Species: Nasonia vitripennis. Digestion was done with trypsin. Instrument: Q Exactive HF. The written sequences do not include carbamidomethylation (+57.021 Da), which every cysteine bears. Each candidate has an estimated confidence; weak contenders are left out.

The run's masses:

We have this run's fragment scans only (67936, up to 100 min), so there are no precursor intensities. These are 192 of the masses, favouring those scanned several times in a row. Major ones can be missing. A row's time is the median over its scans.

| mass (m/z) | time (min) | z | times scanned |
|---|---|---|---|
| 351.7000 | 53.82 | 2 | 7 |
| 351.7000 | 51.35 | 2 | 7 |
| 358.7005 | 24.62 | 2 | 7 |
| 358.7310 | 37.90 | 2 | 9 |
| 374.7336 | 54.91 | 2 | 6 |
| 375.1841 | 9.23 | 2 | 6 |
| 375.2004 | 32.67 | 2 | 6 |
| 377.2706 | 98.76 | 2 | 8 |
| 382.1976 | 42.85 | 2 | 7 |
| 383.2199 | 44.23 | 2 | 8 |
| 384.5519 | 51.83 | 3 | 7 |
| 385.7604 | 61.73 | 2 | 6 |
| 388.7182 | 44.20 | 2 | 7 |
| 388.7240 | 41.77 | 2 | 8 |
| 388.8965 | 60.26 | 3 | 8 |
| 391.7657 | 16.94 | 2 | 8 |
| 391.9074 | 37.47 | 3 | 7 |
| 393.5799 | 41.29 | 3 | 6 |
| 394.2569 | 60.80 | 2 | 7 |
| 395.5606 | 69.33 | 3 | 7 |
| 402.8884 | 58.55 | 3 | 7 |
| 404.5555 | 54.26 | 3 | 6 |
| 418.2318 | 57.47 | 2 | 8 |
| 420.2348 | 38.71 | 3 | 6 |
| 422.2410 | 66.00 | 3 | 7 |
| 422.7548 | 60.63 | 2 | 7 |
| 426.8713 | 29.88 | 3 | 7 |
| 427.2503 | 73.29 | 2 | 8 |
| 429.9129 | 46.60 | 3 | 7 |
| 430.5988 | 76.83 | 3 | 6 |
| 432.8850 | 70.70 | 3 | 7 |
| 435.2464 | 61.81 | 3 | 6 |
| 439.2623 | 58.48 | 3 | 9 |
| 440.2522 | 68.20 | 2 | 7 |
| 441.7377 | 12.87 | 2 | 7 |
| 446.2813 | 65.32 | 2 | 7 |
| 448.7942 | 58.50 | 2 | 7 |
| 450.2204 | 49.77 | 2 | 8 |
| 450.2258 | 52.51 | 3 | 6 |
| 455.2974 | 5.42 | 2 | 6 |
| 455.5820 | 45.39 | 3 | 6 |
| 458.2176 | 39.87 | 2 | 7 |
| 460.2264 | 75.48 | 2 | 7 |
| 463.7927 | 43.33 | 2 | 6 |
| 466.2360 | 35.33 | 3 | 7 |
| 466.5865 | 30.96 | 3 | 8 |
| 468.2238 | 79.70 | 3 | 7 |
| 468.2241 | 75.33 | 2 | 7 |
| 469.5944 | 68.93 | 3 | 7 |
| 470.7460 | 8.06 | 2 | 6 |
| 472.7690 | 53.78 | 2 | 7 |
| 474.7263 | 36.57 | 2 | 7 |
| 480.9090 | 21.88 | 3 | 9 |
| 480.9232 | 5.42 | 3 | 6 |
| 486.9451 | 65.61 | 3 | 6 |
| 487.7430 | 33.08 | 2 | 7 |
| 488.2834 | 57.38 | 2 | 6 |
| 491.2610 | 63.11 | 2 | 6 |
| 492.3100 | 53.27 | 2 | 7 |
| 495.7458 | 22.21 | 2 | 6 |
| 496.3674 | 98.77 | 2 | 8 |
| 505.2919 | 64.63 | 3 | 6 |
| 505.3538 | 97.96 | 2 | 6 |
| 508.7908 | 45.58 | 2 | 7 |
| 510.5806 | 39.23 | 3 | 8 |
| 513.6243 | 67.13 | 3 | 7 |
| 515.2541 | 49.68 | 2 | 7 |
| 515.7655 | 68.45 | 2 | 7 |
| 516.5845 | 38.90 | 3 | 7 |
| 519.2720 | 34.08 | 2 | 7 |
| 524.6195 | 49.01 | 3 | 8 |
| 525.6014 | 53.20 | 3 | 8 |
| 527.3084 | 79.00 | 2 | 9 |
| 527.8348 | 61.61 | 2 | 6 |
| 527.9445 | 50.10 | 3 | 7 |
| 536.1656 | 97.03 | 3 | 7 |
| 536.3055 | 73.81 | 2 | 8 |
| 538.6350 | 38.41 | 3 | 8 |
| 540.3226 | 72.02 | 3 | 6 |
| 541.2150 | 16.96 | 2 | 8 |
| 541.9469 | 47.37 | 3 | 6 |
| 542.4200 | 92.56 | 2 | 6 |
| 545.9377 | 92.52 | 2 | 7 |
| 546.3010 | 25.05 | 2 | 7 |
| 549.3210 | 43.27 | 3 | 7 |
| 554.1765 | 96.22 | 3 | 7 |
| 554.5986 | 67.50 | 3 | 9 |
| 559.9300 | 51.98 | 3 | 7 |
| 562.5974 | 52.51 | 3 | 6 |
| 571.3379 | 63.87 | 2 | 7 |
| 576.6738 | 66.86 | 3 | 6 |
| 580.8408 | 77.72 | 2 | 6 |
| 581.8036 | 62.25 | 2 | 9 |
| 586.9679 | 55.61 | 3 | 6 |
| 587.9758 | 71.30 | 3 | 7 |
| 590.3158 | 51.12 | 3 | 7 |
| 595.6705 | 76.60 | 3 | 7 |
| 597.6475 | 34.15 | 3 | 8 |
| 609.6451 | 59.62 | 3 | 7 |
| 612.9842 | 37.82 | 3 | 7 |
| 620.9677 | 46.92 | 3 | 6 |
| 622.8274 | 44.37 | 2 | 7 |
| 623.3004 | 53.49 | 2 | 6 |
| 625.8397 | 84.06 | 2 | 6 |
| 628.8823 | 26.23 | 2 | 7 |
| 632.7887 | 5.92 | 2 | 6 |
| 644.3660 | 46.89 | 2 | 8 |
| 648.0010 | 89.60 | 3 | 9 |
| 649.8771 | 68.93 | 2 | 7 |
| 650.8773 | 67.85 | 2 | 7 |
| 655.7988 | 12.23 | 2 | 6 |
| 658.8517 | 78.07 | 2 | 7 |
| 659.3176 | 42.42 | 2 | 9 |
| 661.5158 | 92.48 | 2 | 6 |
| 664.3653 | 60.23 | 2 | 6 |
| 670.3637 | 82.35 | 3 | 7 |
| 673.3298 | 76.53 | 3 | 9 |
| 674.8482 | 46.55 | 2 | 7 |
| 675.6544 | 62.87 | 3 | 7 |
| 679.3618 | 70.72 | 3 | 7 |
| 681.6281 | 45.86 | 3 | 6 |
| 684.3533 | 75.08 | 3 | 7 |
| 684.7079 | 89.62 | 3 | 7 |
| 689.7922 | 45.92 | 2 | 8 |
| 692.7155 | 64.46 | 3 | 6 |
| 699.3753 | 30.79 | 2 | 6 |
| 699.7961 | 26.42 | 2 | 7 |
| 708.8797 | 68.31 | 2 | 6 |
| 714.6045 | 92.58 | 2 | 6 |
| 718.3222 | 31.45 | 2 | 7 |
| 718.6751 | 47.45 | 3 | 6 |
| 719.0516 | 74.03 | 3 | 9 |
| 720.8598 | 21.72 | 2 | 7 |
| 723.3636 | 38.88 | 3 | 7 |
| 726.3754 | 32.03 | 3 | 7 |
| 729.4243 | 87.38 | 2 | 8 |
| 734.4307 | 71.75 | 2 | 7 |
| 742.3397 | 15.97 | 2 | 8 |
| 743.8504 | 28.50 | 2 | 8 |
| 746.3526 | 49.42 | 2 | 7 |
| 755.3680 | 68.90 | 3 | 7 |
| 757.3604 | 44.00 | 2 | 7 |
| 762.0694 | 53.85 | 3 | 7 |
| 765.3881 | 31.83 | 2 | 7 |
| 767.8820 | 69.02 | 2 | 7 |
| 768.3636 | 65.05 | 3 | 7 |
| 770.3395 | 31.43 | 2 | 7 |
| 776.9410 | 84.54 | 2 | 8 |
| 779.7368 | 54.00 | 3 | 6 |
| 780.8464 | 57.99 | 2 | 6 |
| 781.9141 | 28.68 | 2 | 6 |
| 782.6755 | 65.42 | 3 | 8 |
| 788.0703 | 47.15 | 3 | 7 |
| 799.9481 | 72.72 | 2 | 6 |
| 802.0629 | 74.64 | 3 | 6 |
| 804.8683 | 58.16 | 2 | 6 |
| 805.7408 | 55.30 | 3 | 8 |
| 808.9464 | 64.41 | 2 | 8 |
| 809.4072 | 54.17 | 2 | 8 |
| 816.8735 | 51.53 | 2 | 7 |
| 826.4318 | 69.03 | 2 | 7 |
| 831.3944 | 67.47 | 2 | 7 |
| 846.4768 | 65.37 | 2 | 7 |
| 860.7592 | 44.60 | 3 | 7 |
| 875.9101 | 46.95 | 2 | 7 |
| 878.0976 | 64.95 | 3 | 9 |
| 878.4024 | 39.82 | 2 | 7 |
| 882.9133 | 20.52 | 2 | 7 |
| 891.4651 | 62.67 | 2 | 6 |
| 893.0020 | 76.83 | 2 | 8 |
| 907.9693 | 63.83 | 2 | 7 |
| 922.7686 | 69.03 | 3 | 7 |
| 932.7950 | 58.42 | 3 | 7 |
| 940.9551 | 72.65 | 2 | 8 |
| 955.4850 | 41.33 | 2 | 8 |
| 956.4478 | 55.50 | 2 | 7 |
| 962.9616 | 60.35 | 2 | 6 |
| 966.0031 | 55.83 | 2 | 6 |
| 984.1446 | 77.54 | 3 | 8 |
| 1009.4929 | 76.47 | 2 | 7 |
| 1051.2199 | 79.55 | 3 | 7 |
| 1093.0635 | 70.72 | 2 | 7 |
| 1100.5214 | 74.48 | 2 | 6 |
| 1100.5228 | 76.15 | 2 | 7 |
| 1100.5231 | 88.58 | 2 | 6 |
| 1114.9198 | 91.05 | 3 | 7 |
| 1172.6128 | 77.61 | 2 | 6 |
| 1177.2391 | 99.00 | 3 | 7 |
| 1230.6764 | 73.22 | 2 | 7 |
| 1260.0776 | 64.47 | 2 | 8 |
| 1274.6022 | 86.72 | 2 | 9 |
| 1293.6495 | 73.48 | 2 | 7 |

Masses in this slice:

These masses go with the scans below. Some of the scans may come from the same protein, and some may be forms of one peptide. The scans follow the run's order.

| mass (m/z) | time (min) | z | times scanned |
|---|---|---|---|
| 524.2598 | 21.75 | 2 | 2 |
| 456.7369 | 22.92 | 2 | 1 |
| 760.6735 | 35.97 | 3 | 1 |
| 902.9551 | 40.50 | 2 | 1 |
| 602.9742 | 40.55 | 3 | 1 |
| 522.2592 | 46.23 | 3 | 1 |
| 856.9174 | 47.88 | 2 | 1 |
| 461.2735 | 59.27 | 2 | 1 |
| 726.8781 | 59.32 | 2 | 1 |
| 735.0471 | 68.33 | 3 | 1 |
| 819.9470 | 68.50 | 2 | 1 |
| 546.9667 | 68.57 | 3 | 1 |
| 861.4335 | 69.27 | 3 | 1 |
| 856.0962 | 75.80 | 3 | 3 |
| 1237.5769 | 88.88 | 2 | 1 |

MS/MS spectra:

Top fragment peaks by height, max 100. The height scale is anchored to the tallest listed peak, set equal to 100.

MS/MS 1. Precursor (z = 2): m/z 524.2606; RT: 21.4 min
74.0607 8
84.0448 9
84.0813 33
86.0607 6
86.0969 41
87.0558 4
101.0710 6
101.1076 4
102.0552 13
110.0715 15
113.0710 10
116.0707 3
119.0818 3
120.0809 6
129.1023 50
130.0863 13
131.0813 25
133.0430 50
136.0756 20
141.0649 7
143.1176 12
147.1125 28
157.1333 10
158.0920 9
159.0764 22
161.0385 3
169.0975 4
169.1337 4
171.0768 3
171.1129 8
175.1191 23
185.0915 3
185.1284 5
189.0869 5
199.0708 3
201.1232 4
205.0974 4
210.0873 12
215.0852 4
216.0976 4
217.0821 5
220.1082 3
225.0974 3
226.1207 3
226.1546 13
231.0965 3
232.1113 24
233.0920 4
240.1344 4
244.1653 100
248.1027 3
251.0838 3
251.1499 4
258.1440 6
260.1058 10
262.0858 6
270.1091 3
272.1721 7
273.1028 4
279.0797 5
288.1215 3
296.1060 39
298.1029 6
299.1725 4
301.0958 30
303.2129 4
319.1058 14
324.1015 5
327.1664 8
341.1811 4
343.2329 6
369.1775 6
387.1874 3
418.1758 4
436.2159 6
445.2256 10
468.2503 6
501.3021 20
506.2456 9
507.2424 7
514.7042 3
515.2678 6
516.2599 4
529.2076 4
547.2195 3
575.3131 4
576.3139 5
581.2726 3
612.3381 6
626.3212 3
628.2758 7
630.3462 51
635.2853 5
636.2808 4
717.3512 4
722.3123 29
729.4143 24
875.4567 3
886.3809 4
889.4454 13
Leading candidate: GTCVEGTVPK
ID confidence: very strong, 99%
Protein: Ubiquitin carboxyl-terminal hydrolase 7 (A0A7M7R2D1)
Identified fragments:
y2	244.1653
y6	630.3462
immonium C(cam)	133.0430
y1-H2O	129.1023
immonium K-NH3	84.0813
b3-H2O	301.0958
y1	147.1125
a2	131.0813
y7	729.4143
b2	159.0764
y5	501.3021
b3	319.1058
y8	889.4454
y2-H2O	226.1546
immonium E	102.0552
y1-NH3	130.0863
y8(2+)	445.2256
immonium E-H2O	84.0448
immonium T	74.0607
b2-H2O	141.0649
y3	343.2329
y6-H2O	612.3381
int GTV	258.1440
y8-H2O(2+)	436.2159
int GTV-H2O	240.1344
b5-H2O	529.2076
immonium K	101.1076
b4	418.1758
int VEGT	387.1874
int EGT-H2O	270.1091
b5	547.2195
int EGT	288.1215

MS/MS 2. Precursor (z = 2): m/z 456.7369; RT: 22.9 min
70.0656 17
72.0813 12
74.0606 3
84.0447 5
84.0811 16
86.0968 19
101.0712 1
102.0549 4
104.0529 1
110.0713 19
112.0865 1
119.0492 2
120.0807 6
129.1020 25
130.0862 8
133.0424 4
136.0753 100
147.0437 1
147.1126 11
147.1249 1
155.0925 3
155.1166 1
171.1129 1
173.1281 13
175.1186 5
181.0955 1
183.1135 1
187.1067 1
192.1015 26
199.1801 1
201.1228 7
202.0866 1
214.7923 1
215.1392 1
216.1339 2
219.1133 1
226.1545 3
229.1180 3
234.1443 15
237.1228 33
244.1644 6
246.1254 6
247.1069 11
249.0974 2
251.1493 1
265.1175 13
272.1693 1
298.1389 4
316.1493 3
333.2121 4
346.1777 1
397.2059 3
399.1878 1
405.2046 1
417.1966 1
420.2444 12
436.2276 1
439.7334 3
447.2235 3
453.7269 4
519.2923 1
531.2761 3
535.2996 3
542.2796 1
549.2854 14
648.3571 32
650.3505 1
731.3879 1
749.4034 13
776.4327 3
Leading candidate: YTVESVSK
ID confidence: very strong, 99%
Protein: Ubiquitin carboxyl-terminal hydrolase 7 (A0A7M7R2D1)
Identified fragments:
immonium Y	136.0753
a2	237.1228
y6	648.3571
y1-H2O	129.1020
immonium K-NH3	84.0811
y2	234.1443
y5	549.2854
int TV-CO	173.1281
y7	749.4034
b2	265.1175
immonium V	72.0813
y4	420.2444
b2-H2O	247.1069
y1	147.1126
y1-NH3	130.0862
int TV	201.1228
immonium E-H2O	84.0447
y3	333.2121
immonium E	102.0549
int VES-H2O	298.1389
int VE	229.1180
y5-H2O	531.2761
int VES	316.1493
immonium T	74.0606
y2-H2O	216.1339
y7-H2O	731.3879
int TV-H2O	183.1135
int SV	187.1067
int TVES	417.1966
b3-H2O	346.1777

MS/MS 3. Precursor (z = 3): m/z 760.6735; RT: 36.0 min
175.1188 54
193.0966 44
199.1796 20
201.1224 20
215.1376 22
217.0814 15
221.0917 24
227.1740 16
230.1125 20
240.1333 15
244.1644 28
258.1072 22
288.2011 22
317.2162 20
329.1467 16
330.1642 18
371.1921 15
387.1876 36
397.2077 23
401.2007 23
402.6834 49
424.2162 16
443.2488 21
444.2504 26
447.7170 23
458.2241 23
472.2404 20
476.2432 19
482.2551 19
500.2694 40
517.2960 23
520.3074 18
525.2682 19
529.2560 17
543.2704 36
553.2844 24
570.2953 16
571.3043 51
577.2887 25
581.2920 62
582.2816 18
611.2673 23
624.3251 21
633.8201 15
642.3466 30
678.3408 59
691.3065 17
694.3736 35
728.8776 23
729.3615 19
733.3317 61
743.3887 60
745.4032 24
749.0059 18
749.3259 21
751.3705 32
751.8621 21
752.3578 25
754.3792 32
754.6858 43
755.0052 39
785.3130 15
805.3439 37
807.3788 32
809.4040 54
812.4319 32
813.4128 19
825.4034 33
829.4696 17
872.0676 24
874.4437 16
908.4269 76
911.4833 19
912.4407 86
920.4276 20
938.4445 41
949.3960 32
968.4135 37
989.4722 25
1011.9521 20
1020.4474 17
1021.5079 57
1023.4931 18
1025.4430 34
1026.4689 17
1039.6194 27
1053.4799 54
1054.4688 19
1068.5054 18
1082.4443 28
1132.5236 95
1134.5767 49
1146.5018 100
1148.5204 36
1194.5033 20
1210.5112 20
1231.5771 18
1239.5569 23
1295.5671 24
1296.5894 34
Leading candidate: QEAIEHNYGGQDEDISM(ox)TVK
ID confidence: strong, 90%
Protein: Ubiquitin carboxyl-terminal hydrolase 7 (A0A7M7R2D1)
Identified fragments:
y5	581.2920
y9	1053.4799
y7	809.4040
b7-H2O(2+)	402.6834
y8	938.4445
p-NH3(3+)	755.0052
b7-NH3	805.3439
b8-NH3	968.4135
y6	694.3736
b10-NH3	1082.4443
y9-CH4SO	989.4722
y12	1295.5671
y7-CH4SO	745.4032
y5-CH4SO	517.2960
y11-NH3(2+)	611.2673
b2	258.1072
y18(2+)	1011.9521
b11-NH3	1210.5112
a2	230.1125
y8-H2O	920.4276
y4-H2O	476.2432
y12-CH4SO	1231.5771
b6-NH3	691.3065
b4-H2O	424.2162
b3	329.1467
y8-CH4SO	874.4437
b14-NH3(2+)	785.3130

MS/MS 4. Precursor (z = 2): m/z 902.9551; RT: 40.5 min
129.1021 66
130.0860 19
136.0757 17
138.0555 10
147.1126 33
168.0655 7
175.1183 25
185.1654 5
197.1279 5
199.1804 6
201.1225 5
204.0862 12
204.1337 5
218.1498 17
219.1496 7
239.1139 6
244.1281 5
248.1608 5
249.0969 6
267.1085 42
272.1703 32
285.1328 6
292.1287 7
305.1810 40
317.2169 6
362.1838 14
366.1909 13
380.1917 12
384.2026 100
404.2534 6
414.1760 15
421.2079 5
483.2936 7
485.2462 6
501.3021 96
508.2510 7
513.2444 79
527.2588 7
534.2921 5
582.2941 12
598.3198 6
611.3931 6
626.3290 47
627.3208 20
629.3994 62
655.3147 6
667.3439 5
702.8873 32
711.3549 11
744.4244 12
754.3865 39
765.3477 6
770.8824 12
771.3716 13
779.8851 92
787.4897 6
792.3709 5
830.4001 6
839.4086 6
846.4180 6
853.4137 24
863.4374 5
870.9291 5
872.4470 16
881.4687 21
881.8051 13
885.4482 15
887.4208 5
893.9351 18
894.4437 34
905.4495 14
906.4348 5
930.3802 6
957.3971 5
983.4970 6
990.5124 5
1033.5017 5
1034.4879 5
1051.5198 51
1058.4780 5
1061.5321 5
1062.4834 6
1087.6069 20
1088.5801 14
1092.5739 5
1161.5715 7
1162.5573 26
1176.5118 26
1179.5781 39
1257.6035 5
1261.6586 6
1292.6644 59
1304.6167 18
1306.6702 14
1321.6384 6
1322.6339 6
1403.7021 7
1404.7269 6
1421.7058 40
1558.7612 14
Leading candidate: VFHELQFCDKPVGTK
ID confidence: very strong, 99%
Protein: Ubiquitin carboxyl-terminal hydrolase 7 (A0A7M7R2D1)
Identified fragments:
b3	384.2026
y5	501.3021
y13(2+)	779.8851
b4	513.2444
y1-H2O	129.1021
y6	629.3994
y11	1292.6644
y9	1051.5198
b5	626.3290
int HE	267.1085
y12	1421.7058
y3	305.1810
b6	754.3865
y10	1179.5781
p-NH3(2+)	894.4437
y1	147.1126
y10-NH3	1162.5573
b9	1176.5118
y14(2+)	853.4137
y1-NH3	130.0860
b10	1304.6167
int FHE	414.1760
y13	1558.7612
int HEL-H2O	362.1838
y13-NH3(2+)	771.3716
b3-H2O	366.1909
y13-H2O(2+)	770.8824
y7	744.4244
int HEL	380.1917
y12(2+)	711.3549
int FHEL	527.2588
int HELQ	508.2510
y10-H2O	1161.5715
a2	219.1496
y12-H2O	1403.7021
y5-H2O	483.2936
int HE-H2O	249.0969
int HE-CO	239.1139
y4	404.2534
a4	485.2462
int FH	285.1328
y9-H2O	1033.5017
y8-NH3	887.4208
int DK	244.1281
y2	248.1608
int PV	197.1279
y9-NH3	1034.4879

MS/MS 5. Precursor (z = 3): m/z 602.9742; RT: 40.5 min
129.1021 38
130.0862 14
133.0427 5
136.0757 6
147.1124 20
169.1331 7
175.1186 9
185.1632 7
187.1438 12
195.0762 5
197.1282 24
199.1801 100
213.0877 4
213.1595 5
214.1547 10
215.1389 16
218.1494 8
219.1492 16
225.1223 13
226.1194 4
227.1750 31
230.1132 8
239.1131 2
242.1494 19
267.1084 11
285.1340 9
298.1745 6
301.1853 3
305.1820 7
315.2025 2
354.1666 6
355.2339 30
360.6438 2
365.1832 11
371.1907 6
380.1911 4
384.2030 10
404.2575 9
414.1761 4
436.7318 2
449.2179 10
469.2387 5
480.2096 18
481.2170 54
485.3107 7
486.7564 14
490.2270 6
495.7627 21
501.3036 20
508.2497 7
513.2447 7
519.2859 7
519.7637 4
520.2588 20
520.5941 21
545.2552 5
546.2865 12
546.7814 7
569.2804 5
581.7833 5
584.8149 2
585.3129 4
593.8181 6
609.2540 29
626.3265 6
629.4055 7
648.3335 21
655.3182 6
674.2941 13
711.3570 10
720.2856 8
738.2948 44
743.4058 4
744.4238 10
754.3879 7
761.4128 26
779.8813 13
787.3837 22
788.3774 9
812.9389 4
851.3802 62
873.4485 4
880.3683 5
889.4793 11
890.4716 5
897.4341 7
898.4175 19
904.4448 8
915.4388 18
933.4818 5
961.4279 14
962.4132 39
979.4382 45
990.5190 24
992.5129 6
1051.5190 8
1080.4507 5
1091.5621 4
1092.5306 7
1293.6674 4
Leading candidate: VFHELQFCDKPVGTK as its M+2 isotope
ID confidence: very strong, 99%
Protein: Ubiquitin carboxyl-terminal hydrolase 7 (A0A7M7R2D1)
Identified fragments:
y1-H2O	129.1021
y13(3+) iso1	520.5941
y1	147.1124
y5	501.3036
y13(3+)	520.2588
y5-H2O(2+)	242.1494
a2	219.1492
y1-NH3	130.0862
y13(2+)	779.8813
y7	744.4238
y12(2+)	711.3570
b3	384.2030
y8	904.4448
y9	1051.5190
y3	305.1820
y6	629.4055
b6	754.3879
b4	513.2447
b5	626.3265
y14(3+)	569.2804
y10-NH3(2+)	581.7833
immonium C(cam)	133.0427
y6(2+)	315.2025

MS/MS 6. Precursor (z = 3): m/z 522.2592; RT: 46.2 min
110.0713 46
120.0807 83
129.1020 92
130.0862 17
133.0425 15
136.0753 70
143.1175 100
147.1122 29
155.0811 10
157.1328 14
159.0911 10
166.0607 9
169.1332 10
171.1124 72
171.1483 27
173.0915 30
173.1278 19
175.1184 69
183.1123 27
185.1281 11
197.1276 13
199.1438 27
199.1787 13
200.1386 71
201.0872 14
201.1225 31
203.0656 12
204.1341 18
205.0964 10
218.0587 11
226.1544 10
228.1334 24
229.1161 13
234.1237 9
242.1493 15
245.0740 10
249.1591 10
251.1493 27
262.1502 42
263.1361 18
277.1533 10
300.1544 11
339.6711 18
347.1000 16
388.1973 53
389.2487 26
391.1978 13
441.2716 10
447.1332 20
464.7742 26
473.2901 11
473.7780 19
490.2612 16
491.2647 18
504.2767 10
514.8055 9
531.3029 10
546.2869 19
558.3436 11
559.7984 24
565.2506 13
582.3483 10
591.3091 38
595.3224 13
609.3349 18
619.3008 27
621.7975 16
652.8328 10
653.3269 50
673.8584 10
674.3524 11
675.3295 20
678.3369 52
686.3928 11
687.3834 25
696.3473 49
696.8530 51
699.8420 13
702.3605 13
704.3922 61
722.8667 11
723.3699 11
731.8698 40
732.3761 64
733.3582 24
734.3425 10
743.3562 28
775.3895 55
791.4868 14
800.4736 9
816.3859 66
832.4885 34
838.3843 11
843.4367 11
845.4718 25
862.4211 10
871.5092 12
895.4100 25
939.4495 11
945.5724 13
Leading candidate: MKDSQLSPPCFVR
ID confidence: strong, 90%
Protein: Ubiquitin carboxyl-terminal hydrolase 7 (A0A7M7R2D1)
Identified fragments:
immonium F	120.0807
y1	175.1184
y6	775.3895
y6(2+)	388.1973
y5	678.3369
y5(2+)	339.6711
immonium C(cam)	133.0425
y7	862.4211

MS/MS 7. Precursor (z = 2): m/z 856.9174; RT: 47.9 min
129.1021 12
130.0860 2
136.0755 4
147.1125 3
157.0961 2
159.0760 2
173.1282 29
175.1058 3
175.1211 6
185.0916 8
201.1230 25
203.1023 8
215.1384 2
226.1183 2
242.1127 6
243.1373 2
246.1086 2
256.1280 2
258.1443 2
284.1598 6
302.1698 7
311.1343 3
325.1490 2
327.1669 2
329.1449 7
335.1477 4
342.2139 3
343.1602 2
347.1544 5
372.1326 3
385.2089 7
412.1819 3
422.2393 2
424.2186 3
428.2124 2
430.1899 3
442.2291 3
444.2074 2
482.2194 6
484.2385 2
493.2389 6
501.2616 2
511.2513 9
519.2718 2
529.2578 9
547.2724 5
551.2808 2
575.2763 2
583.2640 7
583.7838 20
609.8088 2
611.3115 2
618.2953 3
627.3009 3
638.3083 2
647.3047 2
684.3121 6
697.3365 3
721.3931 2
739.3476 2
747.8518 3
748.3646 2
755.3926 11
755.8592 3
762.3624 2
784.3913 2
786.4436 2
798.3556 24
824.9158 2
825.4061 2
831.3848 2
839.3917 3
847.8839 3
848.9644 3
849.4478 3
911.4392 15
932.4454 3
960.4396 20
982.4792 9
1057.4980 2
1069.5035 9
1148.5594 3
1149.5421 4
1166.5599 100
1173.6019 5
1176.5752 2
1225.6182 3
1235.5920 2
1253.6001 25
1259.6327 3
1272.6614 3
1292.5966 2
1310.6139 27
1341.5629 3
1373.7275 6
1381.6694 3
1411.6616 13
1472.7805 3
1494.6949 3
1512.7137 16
Leading candidate: TVTTGSPSAINTTFCR
ID confidence: very strong, 99%
Protein: MARVEL domain-containing protein (100677986, A0A7M7QYB1)
Identified fragments:
y10	1166.5599
a2	173.1282
y12	1310.6139
y11	1253.6001
b2	201.1230
y6	798.3556
y10(2+)	583.7838
y14	1512.7137
y7	911.4392
y13	1411.6616
y8	982.4792
y9	1069.5035
b6-H2O	529.2578
int SP	185.0916
int TT	203.1023
b4-H2O	385.2089
y4	583.2640
int GSPS	329.1449
b3	302.1698
y1	175.1211
y5	684.3121
y3	482.2194
b3-H2O	284.1598
int GSP	242.1127
int TTGS	347.1544
b6	547.2724
y10-NH3	1149.5421
y2	335.1477
b5-H2O	442.2291
y10-H2O	1148.5594
y11-H2O(2+)	618.2953
y14-H2O	1494.6949
int TT-CO	175.1058
y13-H2O(2+)	697.3365
y14-H2O(2+)	747.8518
y11(2+)	627.3009
y12-H2O	1292.5966
int PSA	256.1280
int SP-CO	157.0961
int TGSP	343.1602
y10-NH3(2+)	575.2763
y12-NH3(2+)	647.3047
int TG	159.0760
y11-H2O	1235.5920
b9-H2O	784.3913
int TGS	246.1086

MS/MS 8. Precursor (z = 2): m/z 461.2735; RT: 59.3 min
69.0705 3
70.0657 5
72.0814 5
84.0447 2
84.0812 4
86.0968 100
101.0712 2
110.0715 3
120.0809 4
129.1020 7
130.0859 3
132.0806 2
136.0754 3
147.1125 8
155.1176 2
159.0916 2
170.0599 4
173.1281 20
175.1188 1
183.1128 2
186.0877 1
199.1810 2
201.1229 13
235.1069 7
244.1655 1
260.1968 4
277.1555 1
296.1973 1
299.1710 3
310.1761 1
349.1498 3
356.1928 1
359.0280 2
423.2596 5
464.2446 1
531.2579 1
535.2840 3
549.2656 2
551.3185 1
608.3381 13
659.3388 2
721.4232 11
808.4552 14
Leading candidate: ISLGQYLK
ID confidence: very strong, 99%
Protein: Ubiquitin carboxyl-terminal hydrolase 7 (A0A7M7R2D1)
Identified fragments:
immonium L/I	86.0968
a2	173.1281
y7	808.4552
b2	201.1229
y5	608.3381
y6	721.4232
y1	147.1125
y1-H2O	129.1020
y3	423.2596
immonium K-NH3	84.0812
y2	260.1968
int GQY	349.1498
immonium Y	136.0754
y1-NH3	130.0859
int LGQ	299.1710
b2-H2O	183.1128
immonium Q-NH3	84.0447
immonium Q	101.0712
int GQ	186.0877
y4	551.3185
b3-H2O	296.1973
int YL	277.1555

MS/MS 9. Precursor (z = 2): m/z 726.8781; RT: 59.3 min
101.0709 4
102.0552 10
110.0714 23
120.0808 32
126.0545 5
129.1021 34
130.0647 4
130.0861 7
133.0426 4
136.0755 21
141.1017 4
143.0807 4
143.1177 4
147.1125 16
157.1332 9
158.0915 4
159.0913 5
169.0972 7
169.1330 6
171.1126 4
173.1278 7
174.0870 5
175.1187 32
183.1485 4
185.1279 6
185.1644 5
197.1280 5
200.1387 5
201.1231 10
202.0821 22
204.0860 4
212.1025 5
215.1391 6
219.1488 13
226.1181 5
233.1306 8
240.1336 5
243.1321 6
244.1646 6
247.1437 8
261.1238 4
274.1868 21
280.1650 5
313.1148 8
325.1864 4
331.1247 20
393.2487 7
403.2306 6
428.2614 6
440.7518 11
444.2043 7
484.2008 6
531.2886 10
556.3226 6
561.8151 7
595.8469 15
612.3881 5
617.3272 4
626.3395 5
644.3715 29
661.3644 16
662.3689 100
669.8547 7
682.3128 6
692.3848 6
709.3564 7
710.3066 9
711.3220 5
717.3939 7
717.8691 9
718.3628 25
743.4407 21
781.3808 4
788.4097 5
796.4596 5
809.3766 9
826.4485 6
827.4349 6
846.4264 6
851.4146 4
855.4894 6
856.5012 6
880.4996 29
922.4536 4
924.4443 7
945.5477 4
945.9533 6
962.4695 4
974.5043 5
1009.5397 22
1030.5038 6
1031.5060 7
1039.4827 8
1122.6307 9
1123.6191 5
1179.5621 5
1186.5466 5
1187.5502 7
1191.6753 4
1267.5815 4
Leading candidate: NSELEHVLQEVR
ID confidence: very strong, 99%
Protein: Ubiquitin carboxyl-terminal hydrolase 7 (A0A7M7R2D1)
Identified fragments:
y1	175.1187
y5	644.3715
y7	880.4996
p-NH3(2+)	718.3628
immonium H	110.0714
y8	1009.5397
b2	202.0821
y2	274.1868
y6	743.4407
b3	331.1247
y7(2+)	440.7518
immonium E	102.0552
y4	531.2886
y9	1122.6307
b6	710.3066
b7	809.3766
p-H2O(2+)	717.8691
b3-H2O	313.1148
y11(2+)	669.8547
y9(2+)	561.8151
b4	444.2043
y3	403.2306
a6	682.3128
y10(2+)	626.3395
b10	1179.5621
a2	174.0870
immonium Q	101.0709
y1-NH3	158.0915
a7	781.3808
y10-H2O(2+)	617.3272
b8	922.4536

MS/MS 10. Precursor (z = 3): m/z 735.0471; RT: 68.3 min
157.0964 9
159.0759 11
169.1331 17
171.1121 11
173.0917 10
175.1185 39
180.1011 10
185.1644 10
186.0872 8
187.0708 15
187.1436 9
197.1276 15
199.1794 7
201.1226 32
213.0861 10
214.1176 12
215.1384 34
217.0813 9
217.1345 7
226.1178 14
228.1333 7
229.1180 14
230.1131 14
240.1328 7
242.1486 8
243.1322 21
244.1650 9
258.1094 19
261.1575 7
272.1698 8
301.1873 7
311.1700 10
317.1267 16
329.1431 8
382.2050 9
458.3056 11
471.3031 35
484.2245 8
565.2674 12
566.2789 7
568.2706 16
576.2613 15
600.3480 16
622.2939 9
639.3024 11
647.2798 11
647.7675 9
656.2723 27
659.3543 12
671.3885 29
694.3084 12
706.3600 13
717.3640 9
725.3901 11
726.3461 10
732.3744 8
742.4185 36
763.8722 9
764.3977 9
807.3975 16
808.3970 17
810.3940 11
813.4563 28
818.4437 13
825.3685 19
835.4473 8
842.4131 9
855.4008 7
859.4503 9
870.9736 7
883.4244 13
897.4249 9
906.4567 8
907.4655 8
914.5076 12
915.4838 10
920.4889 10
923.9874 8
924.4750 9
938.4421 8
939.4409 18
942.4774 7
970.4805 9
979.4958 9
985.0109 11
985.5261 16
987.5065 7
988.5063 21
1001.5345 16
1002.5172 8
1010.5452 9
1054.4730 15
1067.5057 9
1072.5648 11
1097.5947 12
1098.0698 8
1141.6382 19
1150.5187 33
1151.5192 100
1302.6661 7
Leading candidate: no confident match

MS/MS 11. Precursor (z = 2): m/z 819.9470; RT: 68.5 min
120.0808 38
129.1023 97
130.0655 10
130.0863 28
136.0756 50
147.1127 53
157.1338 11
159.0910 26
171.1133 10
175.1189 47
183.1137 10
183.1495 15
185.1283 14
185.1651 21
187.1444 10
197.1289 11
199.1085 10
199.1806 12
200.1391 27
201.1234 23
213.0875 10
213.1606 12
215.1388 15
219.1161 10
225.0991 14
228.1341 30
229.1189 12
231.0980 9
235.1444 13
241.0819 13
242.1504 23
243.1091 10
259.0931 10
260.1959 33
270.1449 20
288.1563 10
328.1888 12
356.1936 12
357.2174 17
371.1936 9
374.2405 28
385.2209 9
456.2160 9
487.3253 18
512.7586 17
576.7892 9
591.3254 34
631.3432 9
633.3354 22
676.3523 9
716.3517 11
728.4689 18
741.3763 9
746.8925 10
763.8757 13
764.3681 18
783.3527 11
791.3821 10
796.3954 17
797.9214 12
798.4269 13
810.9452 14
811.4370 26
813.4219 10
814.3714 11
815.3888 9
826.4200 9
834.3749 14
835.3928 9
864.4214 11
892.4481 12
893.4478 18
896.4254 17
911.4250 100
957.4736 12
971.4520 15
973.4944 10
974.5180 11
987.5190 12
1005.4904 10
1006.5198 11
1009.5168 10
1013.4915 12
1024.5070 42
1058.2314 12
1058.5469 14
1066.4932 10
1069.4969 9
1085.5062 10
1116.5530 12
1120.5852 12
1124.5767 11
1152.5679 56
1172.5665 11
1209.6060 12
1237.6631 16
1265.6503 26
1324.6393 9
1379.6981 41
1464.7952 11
Leading candidate: RVETFYDIQLNIK
ID confidence: very strong, 99%
Protein: Ubiquitin carboxyl-terminal hydrolase 7 (A0A7M7R2D1)
Identified fragments:
b7	911.4250
y1-H2O	129.1023
b9	1152.5679
y1	147.1127
immonium Y	136.0756
b8	1024.5070
b11	1379.6981
immonium F	120.0808
y2	260.1959
y3	374.2405
y1-NH3	130.0863
b10	1265.6503
p-NH3(2+)	811.4370
b5	633.3354
y4	487.3253
y6	728.4689
b6	796.3954
b8(2+)	512.7586
y10-NH3	1237.6631
p-H2O(2+)	810.9452
int QLN	356.1936
a9	1124.5767
b12(2+)	746.8925
b7(2+)	456.2160
b3	385.2209
b9(2+)	576.7892

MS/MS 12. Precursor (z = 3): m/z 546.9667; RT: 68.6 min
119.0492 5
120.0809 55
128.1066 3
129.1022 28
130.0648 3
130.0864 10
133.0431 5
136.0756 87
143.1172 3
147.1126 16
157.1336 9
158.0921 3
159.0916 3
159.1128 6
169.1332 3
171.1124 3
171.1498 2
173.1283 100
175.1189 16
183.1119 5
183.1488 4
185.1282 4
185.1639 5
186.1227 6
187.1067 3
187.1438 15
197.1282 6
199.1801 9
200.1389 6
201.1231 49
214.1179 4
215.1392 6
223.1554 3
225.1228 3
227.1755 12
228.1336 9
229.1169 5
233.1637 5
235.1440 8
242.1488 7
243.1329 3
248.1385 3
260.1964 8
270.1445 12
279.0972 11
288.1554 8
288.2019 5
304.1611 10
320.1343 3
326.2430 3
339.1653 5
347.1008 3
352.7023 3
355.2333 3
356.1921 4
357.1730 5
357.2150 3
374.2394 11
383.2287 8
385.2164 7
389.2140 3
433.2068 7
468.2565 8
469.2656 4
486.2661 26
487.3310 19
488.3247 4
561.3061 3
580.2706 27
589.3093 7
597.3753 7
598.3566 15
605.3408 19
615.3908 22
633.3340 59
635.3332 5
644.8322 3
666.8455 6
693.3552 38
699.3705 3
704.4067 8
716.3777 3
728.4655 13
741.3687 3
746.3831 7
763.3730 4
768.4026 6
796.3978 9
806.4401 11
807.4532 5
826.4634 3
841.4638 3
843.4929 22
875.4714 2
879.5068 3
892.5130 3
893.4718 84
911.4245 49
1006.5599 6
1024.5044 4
The same neutral mass as scan 11, in a different charge state and at about the same time. The peaks in common include scan 11's b5, b6, b7, b8, y1, y2, y3 and y6.
Leading candidate: RVETFYDIQLNIK
ID confidence: very strong, 99%
Protein: Ubiquitin carboxyl-terminal hydrolase 7 (A0A7M7R2D1)
Identified fragments:
immonium Y	136.0756
b5	633.3340
b2-NH3(2+)	120.0809
b7	911.4245
y1-H2O	129.1022
b4	486.2661
y7	843.4929
a5	605.3408
y1	147.1126
y5-NH3	598.3566
y6	728.4655
y3	374.2394
y1-NH3	130.0864
b6	796.3978
y2	260.1964
b4-H2O	468.2565
b3	385.2164
a6	768.4026
y8	1006.5599
int QLN	356.1921
b8	1024.5044
y7-NH3	826.4634
y3-NH3	357.2150
int IQL	355.2333
Looks chimeric with: SISILFEER (2+, m/z 547.30): y1 175.1189, b2 201.1231, b3 288.1554, y2 304.1611, y3 433.2068, y4 580.2706, y5 693.3552, y6 806.4401, y7 893.4718

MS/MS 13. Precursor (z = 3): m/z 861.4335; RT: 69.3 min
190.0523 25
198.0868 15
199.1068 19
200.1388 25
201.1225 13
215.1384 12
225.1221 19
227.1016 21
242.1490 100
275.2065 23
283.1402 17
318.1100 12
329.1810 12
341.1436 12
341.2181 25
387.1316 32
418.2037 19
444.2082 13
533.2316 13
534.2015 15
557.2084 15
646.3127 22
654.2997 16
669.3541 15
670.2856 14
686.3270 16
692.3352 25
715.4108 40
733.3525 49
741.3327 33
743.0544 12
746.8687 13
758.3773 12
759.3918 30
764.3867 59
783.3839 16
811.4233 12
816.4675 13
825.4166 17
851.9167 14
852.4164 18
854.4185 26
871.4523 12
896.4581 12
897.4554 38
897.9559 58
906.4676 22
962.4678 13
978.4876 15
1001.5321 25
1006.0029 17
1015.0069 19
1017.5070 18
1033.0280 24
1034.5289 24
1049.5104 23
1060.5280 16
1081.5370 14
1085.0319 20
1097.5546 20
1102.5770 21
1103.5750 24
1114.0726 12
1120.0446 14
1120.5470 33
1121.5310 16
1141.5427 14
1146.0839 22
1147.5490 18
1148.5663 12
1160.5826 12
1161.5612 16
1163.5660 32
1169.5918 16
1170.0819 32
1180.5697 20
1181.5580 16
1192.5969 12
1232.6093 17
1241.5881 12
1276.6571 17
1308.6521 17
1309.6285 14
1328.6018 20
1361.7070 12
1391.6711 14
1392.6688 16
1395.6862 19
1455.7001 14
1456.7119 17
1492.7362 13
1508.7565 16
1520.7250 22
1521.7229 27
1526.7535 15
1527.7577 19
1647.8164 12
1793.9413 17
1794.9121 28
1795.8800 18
Leading candidate: AGYPENTDIILYEEIKPNM(ox)VEK
ID confidence: strong, 90%
Protein: Ubiquitin carboxyl-terminal hydrolase 7 (A0A7M7R2D1)
Identified fragments:
y19(3+)	764.3867
y6	733.3525
y17(2+)	1033.0280
y9	1103.5750
y19(2+)	1146.0839
y18(2+)	1097.5546
y11	1395.6862
y10	1232.6093
y12	1508.7565
b11-H2O	1169.5918
y6-CH4SO	669.3541
y19-CH4SO(2+)	1114.0726
y13(2+)	811.4233
Looks chimeric with: LQVAASSEPGLAFFTSYKEYDKK (3+, m/z 860.44): b2 242.1490, y2 275.2065, b3 341.2181, y8 1060.5280, y10 1308.6521, y12 1526.7535

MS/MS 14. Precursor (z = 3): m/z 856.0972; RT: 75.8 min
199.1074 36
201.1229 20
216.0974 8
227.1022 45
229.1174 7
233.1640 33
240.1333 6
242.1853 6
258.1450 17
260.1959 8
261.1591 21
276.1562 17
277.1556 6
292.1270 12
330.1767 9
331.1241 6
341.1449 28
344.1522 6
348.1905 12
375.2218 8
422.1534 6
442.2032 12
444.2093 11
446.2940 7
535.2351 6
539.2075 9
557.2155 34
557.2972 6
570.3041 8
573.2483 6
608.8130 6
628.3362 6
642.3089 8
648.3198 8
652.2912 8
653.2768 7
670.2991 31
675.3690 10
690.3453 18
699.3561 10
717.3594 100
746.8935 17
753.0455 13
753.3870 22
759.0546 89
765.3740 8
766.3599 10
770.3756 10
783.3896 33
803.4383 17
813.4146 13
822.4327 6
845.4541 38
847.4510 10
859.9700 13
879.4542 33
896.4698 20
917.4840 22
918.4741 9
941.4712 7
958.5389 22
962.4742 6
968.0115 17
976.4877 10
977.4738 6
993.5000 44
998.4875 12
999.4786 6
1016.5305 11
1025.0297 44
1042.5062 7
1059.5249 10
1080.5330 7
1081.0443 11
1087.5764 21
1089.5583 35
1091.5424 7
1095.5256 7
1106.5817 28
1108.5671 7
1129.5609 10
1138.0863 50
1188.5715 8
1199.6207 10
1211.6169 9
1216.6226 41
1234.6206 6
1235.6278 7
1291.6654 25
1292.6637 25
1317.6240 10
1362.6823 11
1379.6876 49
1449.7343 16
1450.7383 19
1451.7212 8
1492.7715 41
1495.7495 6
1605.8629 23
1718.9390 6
Against scan 13, this peptide measures about 16.01 Da lighter. Moved by the same mass: that scan's y6 to 717.3594, y9 to 1087.5764, y10 to 1216.6226, y11 to 1379.6876, y12 to 1492.7715.
Leading candidate: AGYPENTDIILYEEIKPNMVEK
ID confidence: very strong, 99%
Protein: Ubiquitin carboxyl-terminal hydrolase 7 (A0A7M7R2D1)
Identified fragments:
y6	717.3594
y19(3+)	759.0546
y19(2+)	1138.0863
y11	1379.6876
int PE	227.1022
y17(2+)	1025.0297
y10	1216.6226
y12	1492.7715
y7	845.4541
int PE-CO	199.1074
y18(2+)	1089.5583
int PENTDI	670.2991
int PEN	341.1449
y13	1605.8629
y8	958.5389
y15(2+)	917.4840
y9	1087.5764
int DI-CO	201.1229
y11(2+)	690.3453
y2-H2O	258.1450
y13(2+)	803.4383
y12(2+)	746.8935
y16(2+)	968.0115
y2	276.1562
y20(3+)	813.4146
y14(2+)	859.9700
b3	292.1270
y17-NH3(2+)	1016.5305
int NTDI	444.2093
y11-NH3	1362.6823
y18-NH3(2+)	1081.0443
y6-H2O	699.3561
y19-NH3(2+)	1129.5609
int NT	216.0974
y3	375.2218
int DI	229.1174
y18-H2O(2+)	1080.5330
y10(2+)	608.8130
int NTD	331.1241
int YEE	422.1534
int IK	242.1853
int LY	277.1556
y14	1718.9390

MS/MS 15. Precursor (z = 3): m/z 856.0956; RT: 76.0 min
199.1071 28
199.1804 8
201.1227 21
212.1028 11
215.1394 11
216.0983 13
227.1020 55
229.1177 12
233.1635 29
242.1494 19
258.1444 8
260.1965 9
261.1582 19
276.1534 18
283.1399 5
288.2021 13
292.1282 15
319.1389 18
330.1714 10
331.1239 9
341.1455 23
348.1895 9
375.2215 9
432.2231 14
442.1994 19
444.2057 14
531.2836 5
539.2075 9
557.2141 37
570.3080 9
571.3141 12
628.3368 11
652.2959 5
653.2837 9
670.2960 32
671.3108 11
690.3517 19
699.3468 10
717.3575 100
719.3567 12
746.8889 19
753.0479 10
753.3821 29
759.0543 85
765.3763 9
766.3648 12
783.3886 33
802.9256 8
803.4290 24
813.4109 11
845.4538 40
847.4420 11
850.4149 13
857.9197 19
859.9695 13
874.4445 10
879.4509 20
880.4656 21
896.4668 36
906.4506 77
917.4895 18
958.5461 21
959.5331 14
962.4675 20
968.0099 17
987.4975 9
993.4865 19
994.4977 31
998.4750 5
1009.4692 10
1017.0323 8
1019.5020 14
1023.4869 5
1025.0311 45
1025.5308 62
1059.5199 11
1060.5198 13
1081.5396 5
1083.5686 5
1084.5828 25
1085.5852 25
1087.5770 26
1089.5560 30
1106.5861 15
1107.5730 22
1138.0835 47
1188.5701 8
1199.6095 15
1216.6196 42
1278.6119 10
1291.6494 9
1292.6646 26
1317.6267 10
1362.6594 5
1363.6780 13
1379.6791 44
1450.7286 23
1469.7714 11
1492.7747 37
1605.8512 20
The same precursor as scan 14 and at about the same time. Shared peaks include that scan's y14(2+), y15(2+), y16(2+), y17(2+), y18(2+), y19(2+), y19(3+) and y20(3+).
Leading candidate: AGYPENTDIILYEEIKPNMVEK
ID confidence: very strong, 99%
Protein: Ubiquitin carboxyl-terminal hydrolase 7 (A0A7M7R2D1)
Identified fragments:
y6	717.3575
y19(3+)	759.0543
y17(2+) iso1	1025.5308
y19(2+)	1138.0835
y17(2+)	1025.0311
y11	1379.6791
y10	1216.6196
y7	845.4538
y12	1492.7747
y18(2+)	1089.5560
y9	1087.5770
y13(2+)	803.4290
int PEN	341.1455
y8	958.5461
y13	1605.8512
y11(2+)	690.3517
y12(2+)	746.8889
y15(2+)	917.4895
y2	276.1534
y16(2+)	968.0099
b3	292.1282
y10-NH3	1199.6095
int NTDI	444.2057
y14(2+)	859.9695
p-NH3(3+)	850.4149
y20(3+)	813.4109
y6-H2O	699.3468
y3	375.2215
int NTD	331.1239
y2-H2O	258.1444
y11-NH3	1362.6594
Looks chimeric with: GFNLVPEPPPEIGYAPKPEEMTR (3+, m/z 856.77): b3 319.1389, b4 432.2231, y8 987.4975, y11 1278.6119

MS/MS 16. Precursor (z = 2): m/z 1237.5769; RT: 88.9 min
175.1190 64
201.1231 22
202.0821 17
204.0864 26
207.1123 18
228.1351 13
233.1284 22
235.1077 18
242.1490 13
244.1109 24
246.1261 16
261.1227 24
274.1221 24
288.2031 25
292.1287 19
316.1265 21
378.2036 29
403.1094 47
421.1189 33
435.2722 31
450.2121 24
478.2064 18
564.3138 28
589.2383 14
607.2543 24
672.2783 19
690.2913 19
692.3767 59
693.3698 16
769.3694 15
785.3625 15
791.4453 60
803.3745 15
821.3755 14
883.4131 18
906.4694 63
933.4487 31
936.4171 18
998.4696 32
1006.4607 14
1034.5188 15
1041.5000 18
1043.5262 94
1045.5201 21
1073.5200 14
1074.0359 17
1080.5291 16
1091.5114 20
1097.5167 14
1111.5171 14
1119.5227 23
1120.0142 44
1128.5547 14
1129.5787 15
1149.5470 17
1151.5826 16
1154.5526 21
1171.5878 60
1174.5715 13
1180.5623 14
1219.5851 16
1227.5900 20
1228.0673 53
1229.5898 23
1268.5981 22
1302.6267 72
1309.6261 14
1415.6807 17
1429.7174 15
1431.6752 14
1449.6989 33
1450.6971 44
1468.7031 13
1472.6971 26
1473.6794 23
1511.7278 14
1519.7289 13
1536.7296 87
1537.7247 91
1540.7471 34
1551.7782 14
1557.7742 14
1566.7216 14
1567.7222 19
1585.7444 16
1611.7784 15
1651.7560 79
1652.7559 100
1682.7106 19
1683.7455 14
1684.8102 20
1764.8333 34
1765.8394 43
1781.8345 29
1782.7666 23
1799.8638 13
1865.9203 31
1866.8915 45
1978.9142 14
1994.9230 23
Leading candidate: SFGWETLDSFMQHDVQEFLR as its M+2 isotope
ID confidence: very strong, 99%
Protein: Ubiquitin carboxyl-terminal hydrolase 7 (A0A7M7R2D1)
Identified fragments:
y13 iso1	1652.7559
y8	1043.5262
y12 iso1	1537.7247
y12	1536.7296
y13	1651.7560
y10	1302.6267
y1	175.1190
y7	906.4694
y9	1171.5878
y6	791.4453
y5	692.3767
p-NH3(2+)	1228.0673
y11 iso1	1450.6971
y14 iso1	1765.8394
y14	1764.8333
y11	1449.6989
y3	435.2722
y15(2+)	933.4487
y4	564.3138
y2	288.2031
int GW	244.1109
b3-H2O	274.1221
a4	450.2121
b5	607.2543
y16	1994.9230
y18(2+)	1119.5227
y9-NH3	1154.5526
b3	292.1287
b6-H2O	690.2913
b4	478.2064
b2	235.1077
a2	207.1123
b8	936.4171
b7-H2O	803.3745
y11-H2O	1431.6752
b5-H2O	589.2383
b7	821.3755
int VQ	228.1351

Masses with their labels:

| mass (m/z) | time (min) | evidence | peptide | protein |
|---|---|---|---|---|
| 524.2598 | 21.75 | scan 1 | GTCVEGTVPK | Ubiquitin carboxyl-terminal hydrolase 7 (A0A7M7R2D1) |
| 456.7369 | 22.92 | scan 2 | YTVESVSK | Ubiquitin carboxyl-terminal hydrolase 7 (A0A7M7R2D1) |
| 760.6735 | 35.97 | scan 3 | QEAIEHNYGGQDEDISM(ox)TVK | Ubiquitin carboxyl-terminal hydrolase 7 (A0A7M7R2D1) |
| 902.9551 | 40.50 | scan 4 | VFHELQFCDKPVGTK | Ubiquitin carboxyl-terminal hydrolase 7 (A0A7M7R2D1) |
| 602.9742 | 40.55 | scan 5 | VFHELQFCDKPVGTK as its M+2 isotope | Ubiquitin carboxyl-terminal hydrolase 7 (A0A7M7R2D1) |
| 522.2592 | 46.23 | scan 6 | MKDSQLSPPCFVR | Ubiquitin carboxyl-terminal hydrolase 7 (A0A7M7R2D1) |
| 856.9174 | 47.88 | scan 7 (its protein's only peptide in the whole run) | TVTTGSPSAINTTFCR | MARVEL domain-containing protein (A0A7M7QYB1) (rests on one peptide) |
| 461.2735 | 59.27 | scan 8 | ISLGQYLK | Ubiquitin carboxyl-terminal hydrolase 7 (A0A7M7R2D1) |
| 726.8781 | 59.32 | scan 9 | NSELEHVLQEVR | Ubiquitin carboxyl-terminal hydrolase 7 (A0A7M7R2D1) |
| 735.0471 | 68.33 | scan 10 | unlabelled | - |
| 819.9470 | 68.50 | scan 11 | RVETFYDIQLNIK | Ubiquitin carboxyl-terminal hydrolase 7 (A0A7M7R2D1) |
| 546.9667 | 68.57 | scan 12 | RVETFYDIQLNIK | Ubiquitin carboxyl-terminal hydrolase 7 (A0A7M7R2D1) |
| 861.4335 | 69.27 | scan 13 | AGYPENTDIILYEEIKPNM(ox)VEK | Ubiquitin carboxyl-terminal hydrolase 7 (A0A7M7R2D1) |
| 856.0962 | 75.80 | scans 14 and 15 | AGYPENTDIILYEEIKPNMVEK | Ubiquitin carboxyl-terminal hydrolase 7 (A0A7M7R2D1) |
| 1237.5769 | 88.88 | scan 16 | SFGWETLDSFMQHDVQEFLR as its M+2 isotope | Ubiquitin carboxyl-terminal hydrolase 7 (A0A7M7R2D1) |

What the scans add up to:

- Scans 1, 2, 3, 4, 5, 6, 8, 9, 11, 12, 13, 14, 15 and 16: 10 peptides of Ubiquitin carboxyl-terminal hydrolase 7 (A0A7M7R2D1). These scans cover residues 70-90, 262-276, 281-300, 312-321, 342-354, 430-437, 490-509, 522-533 and 723-744 of its 1109 residues.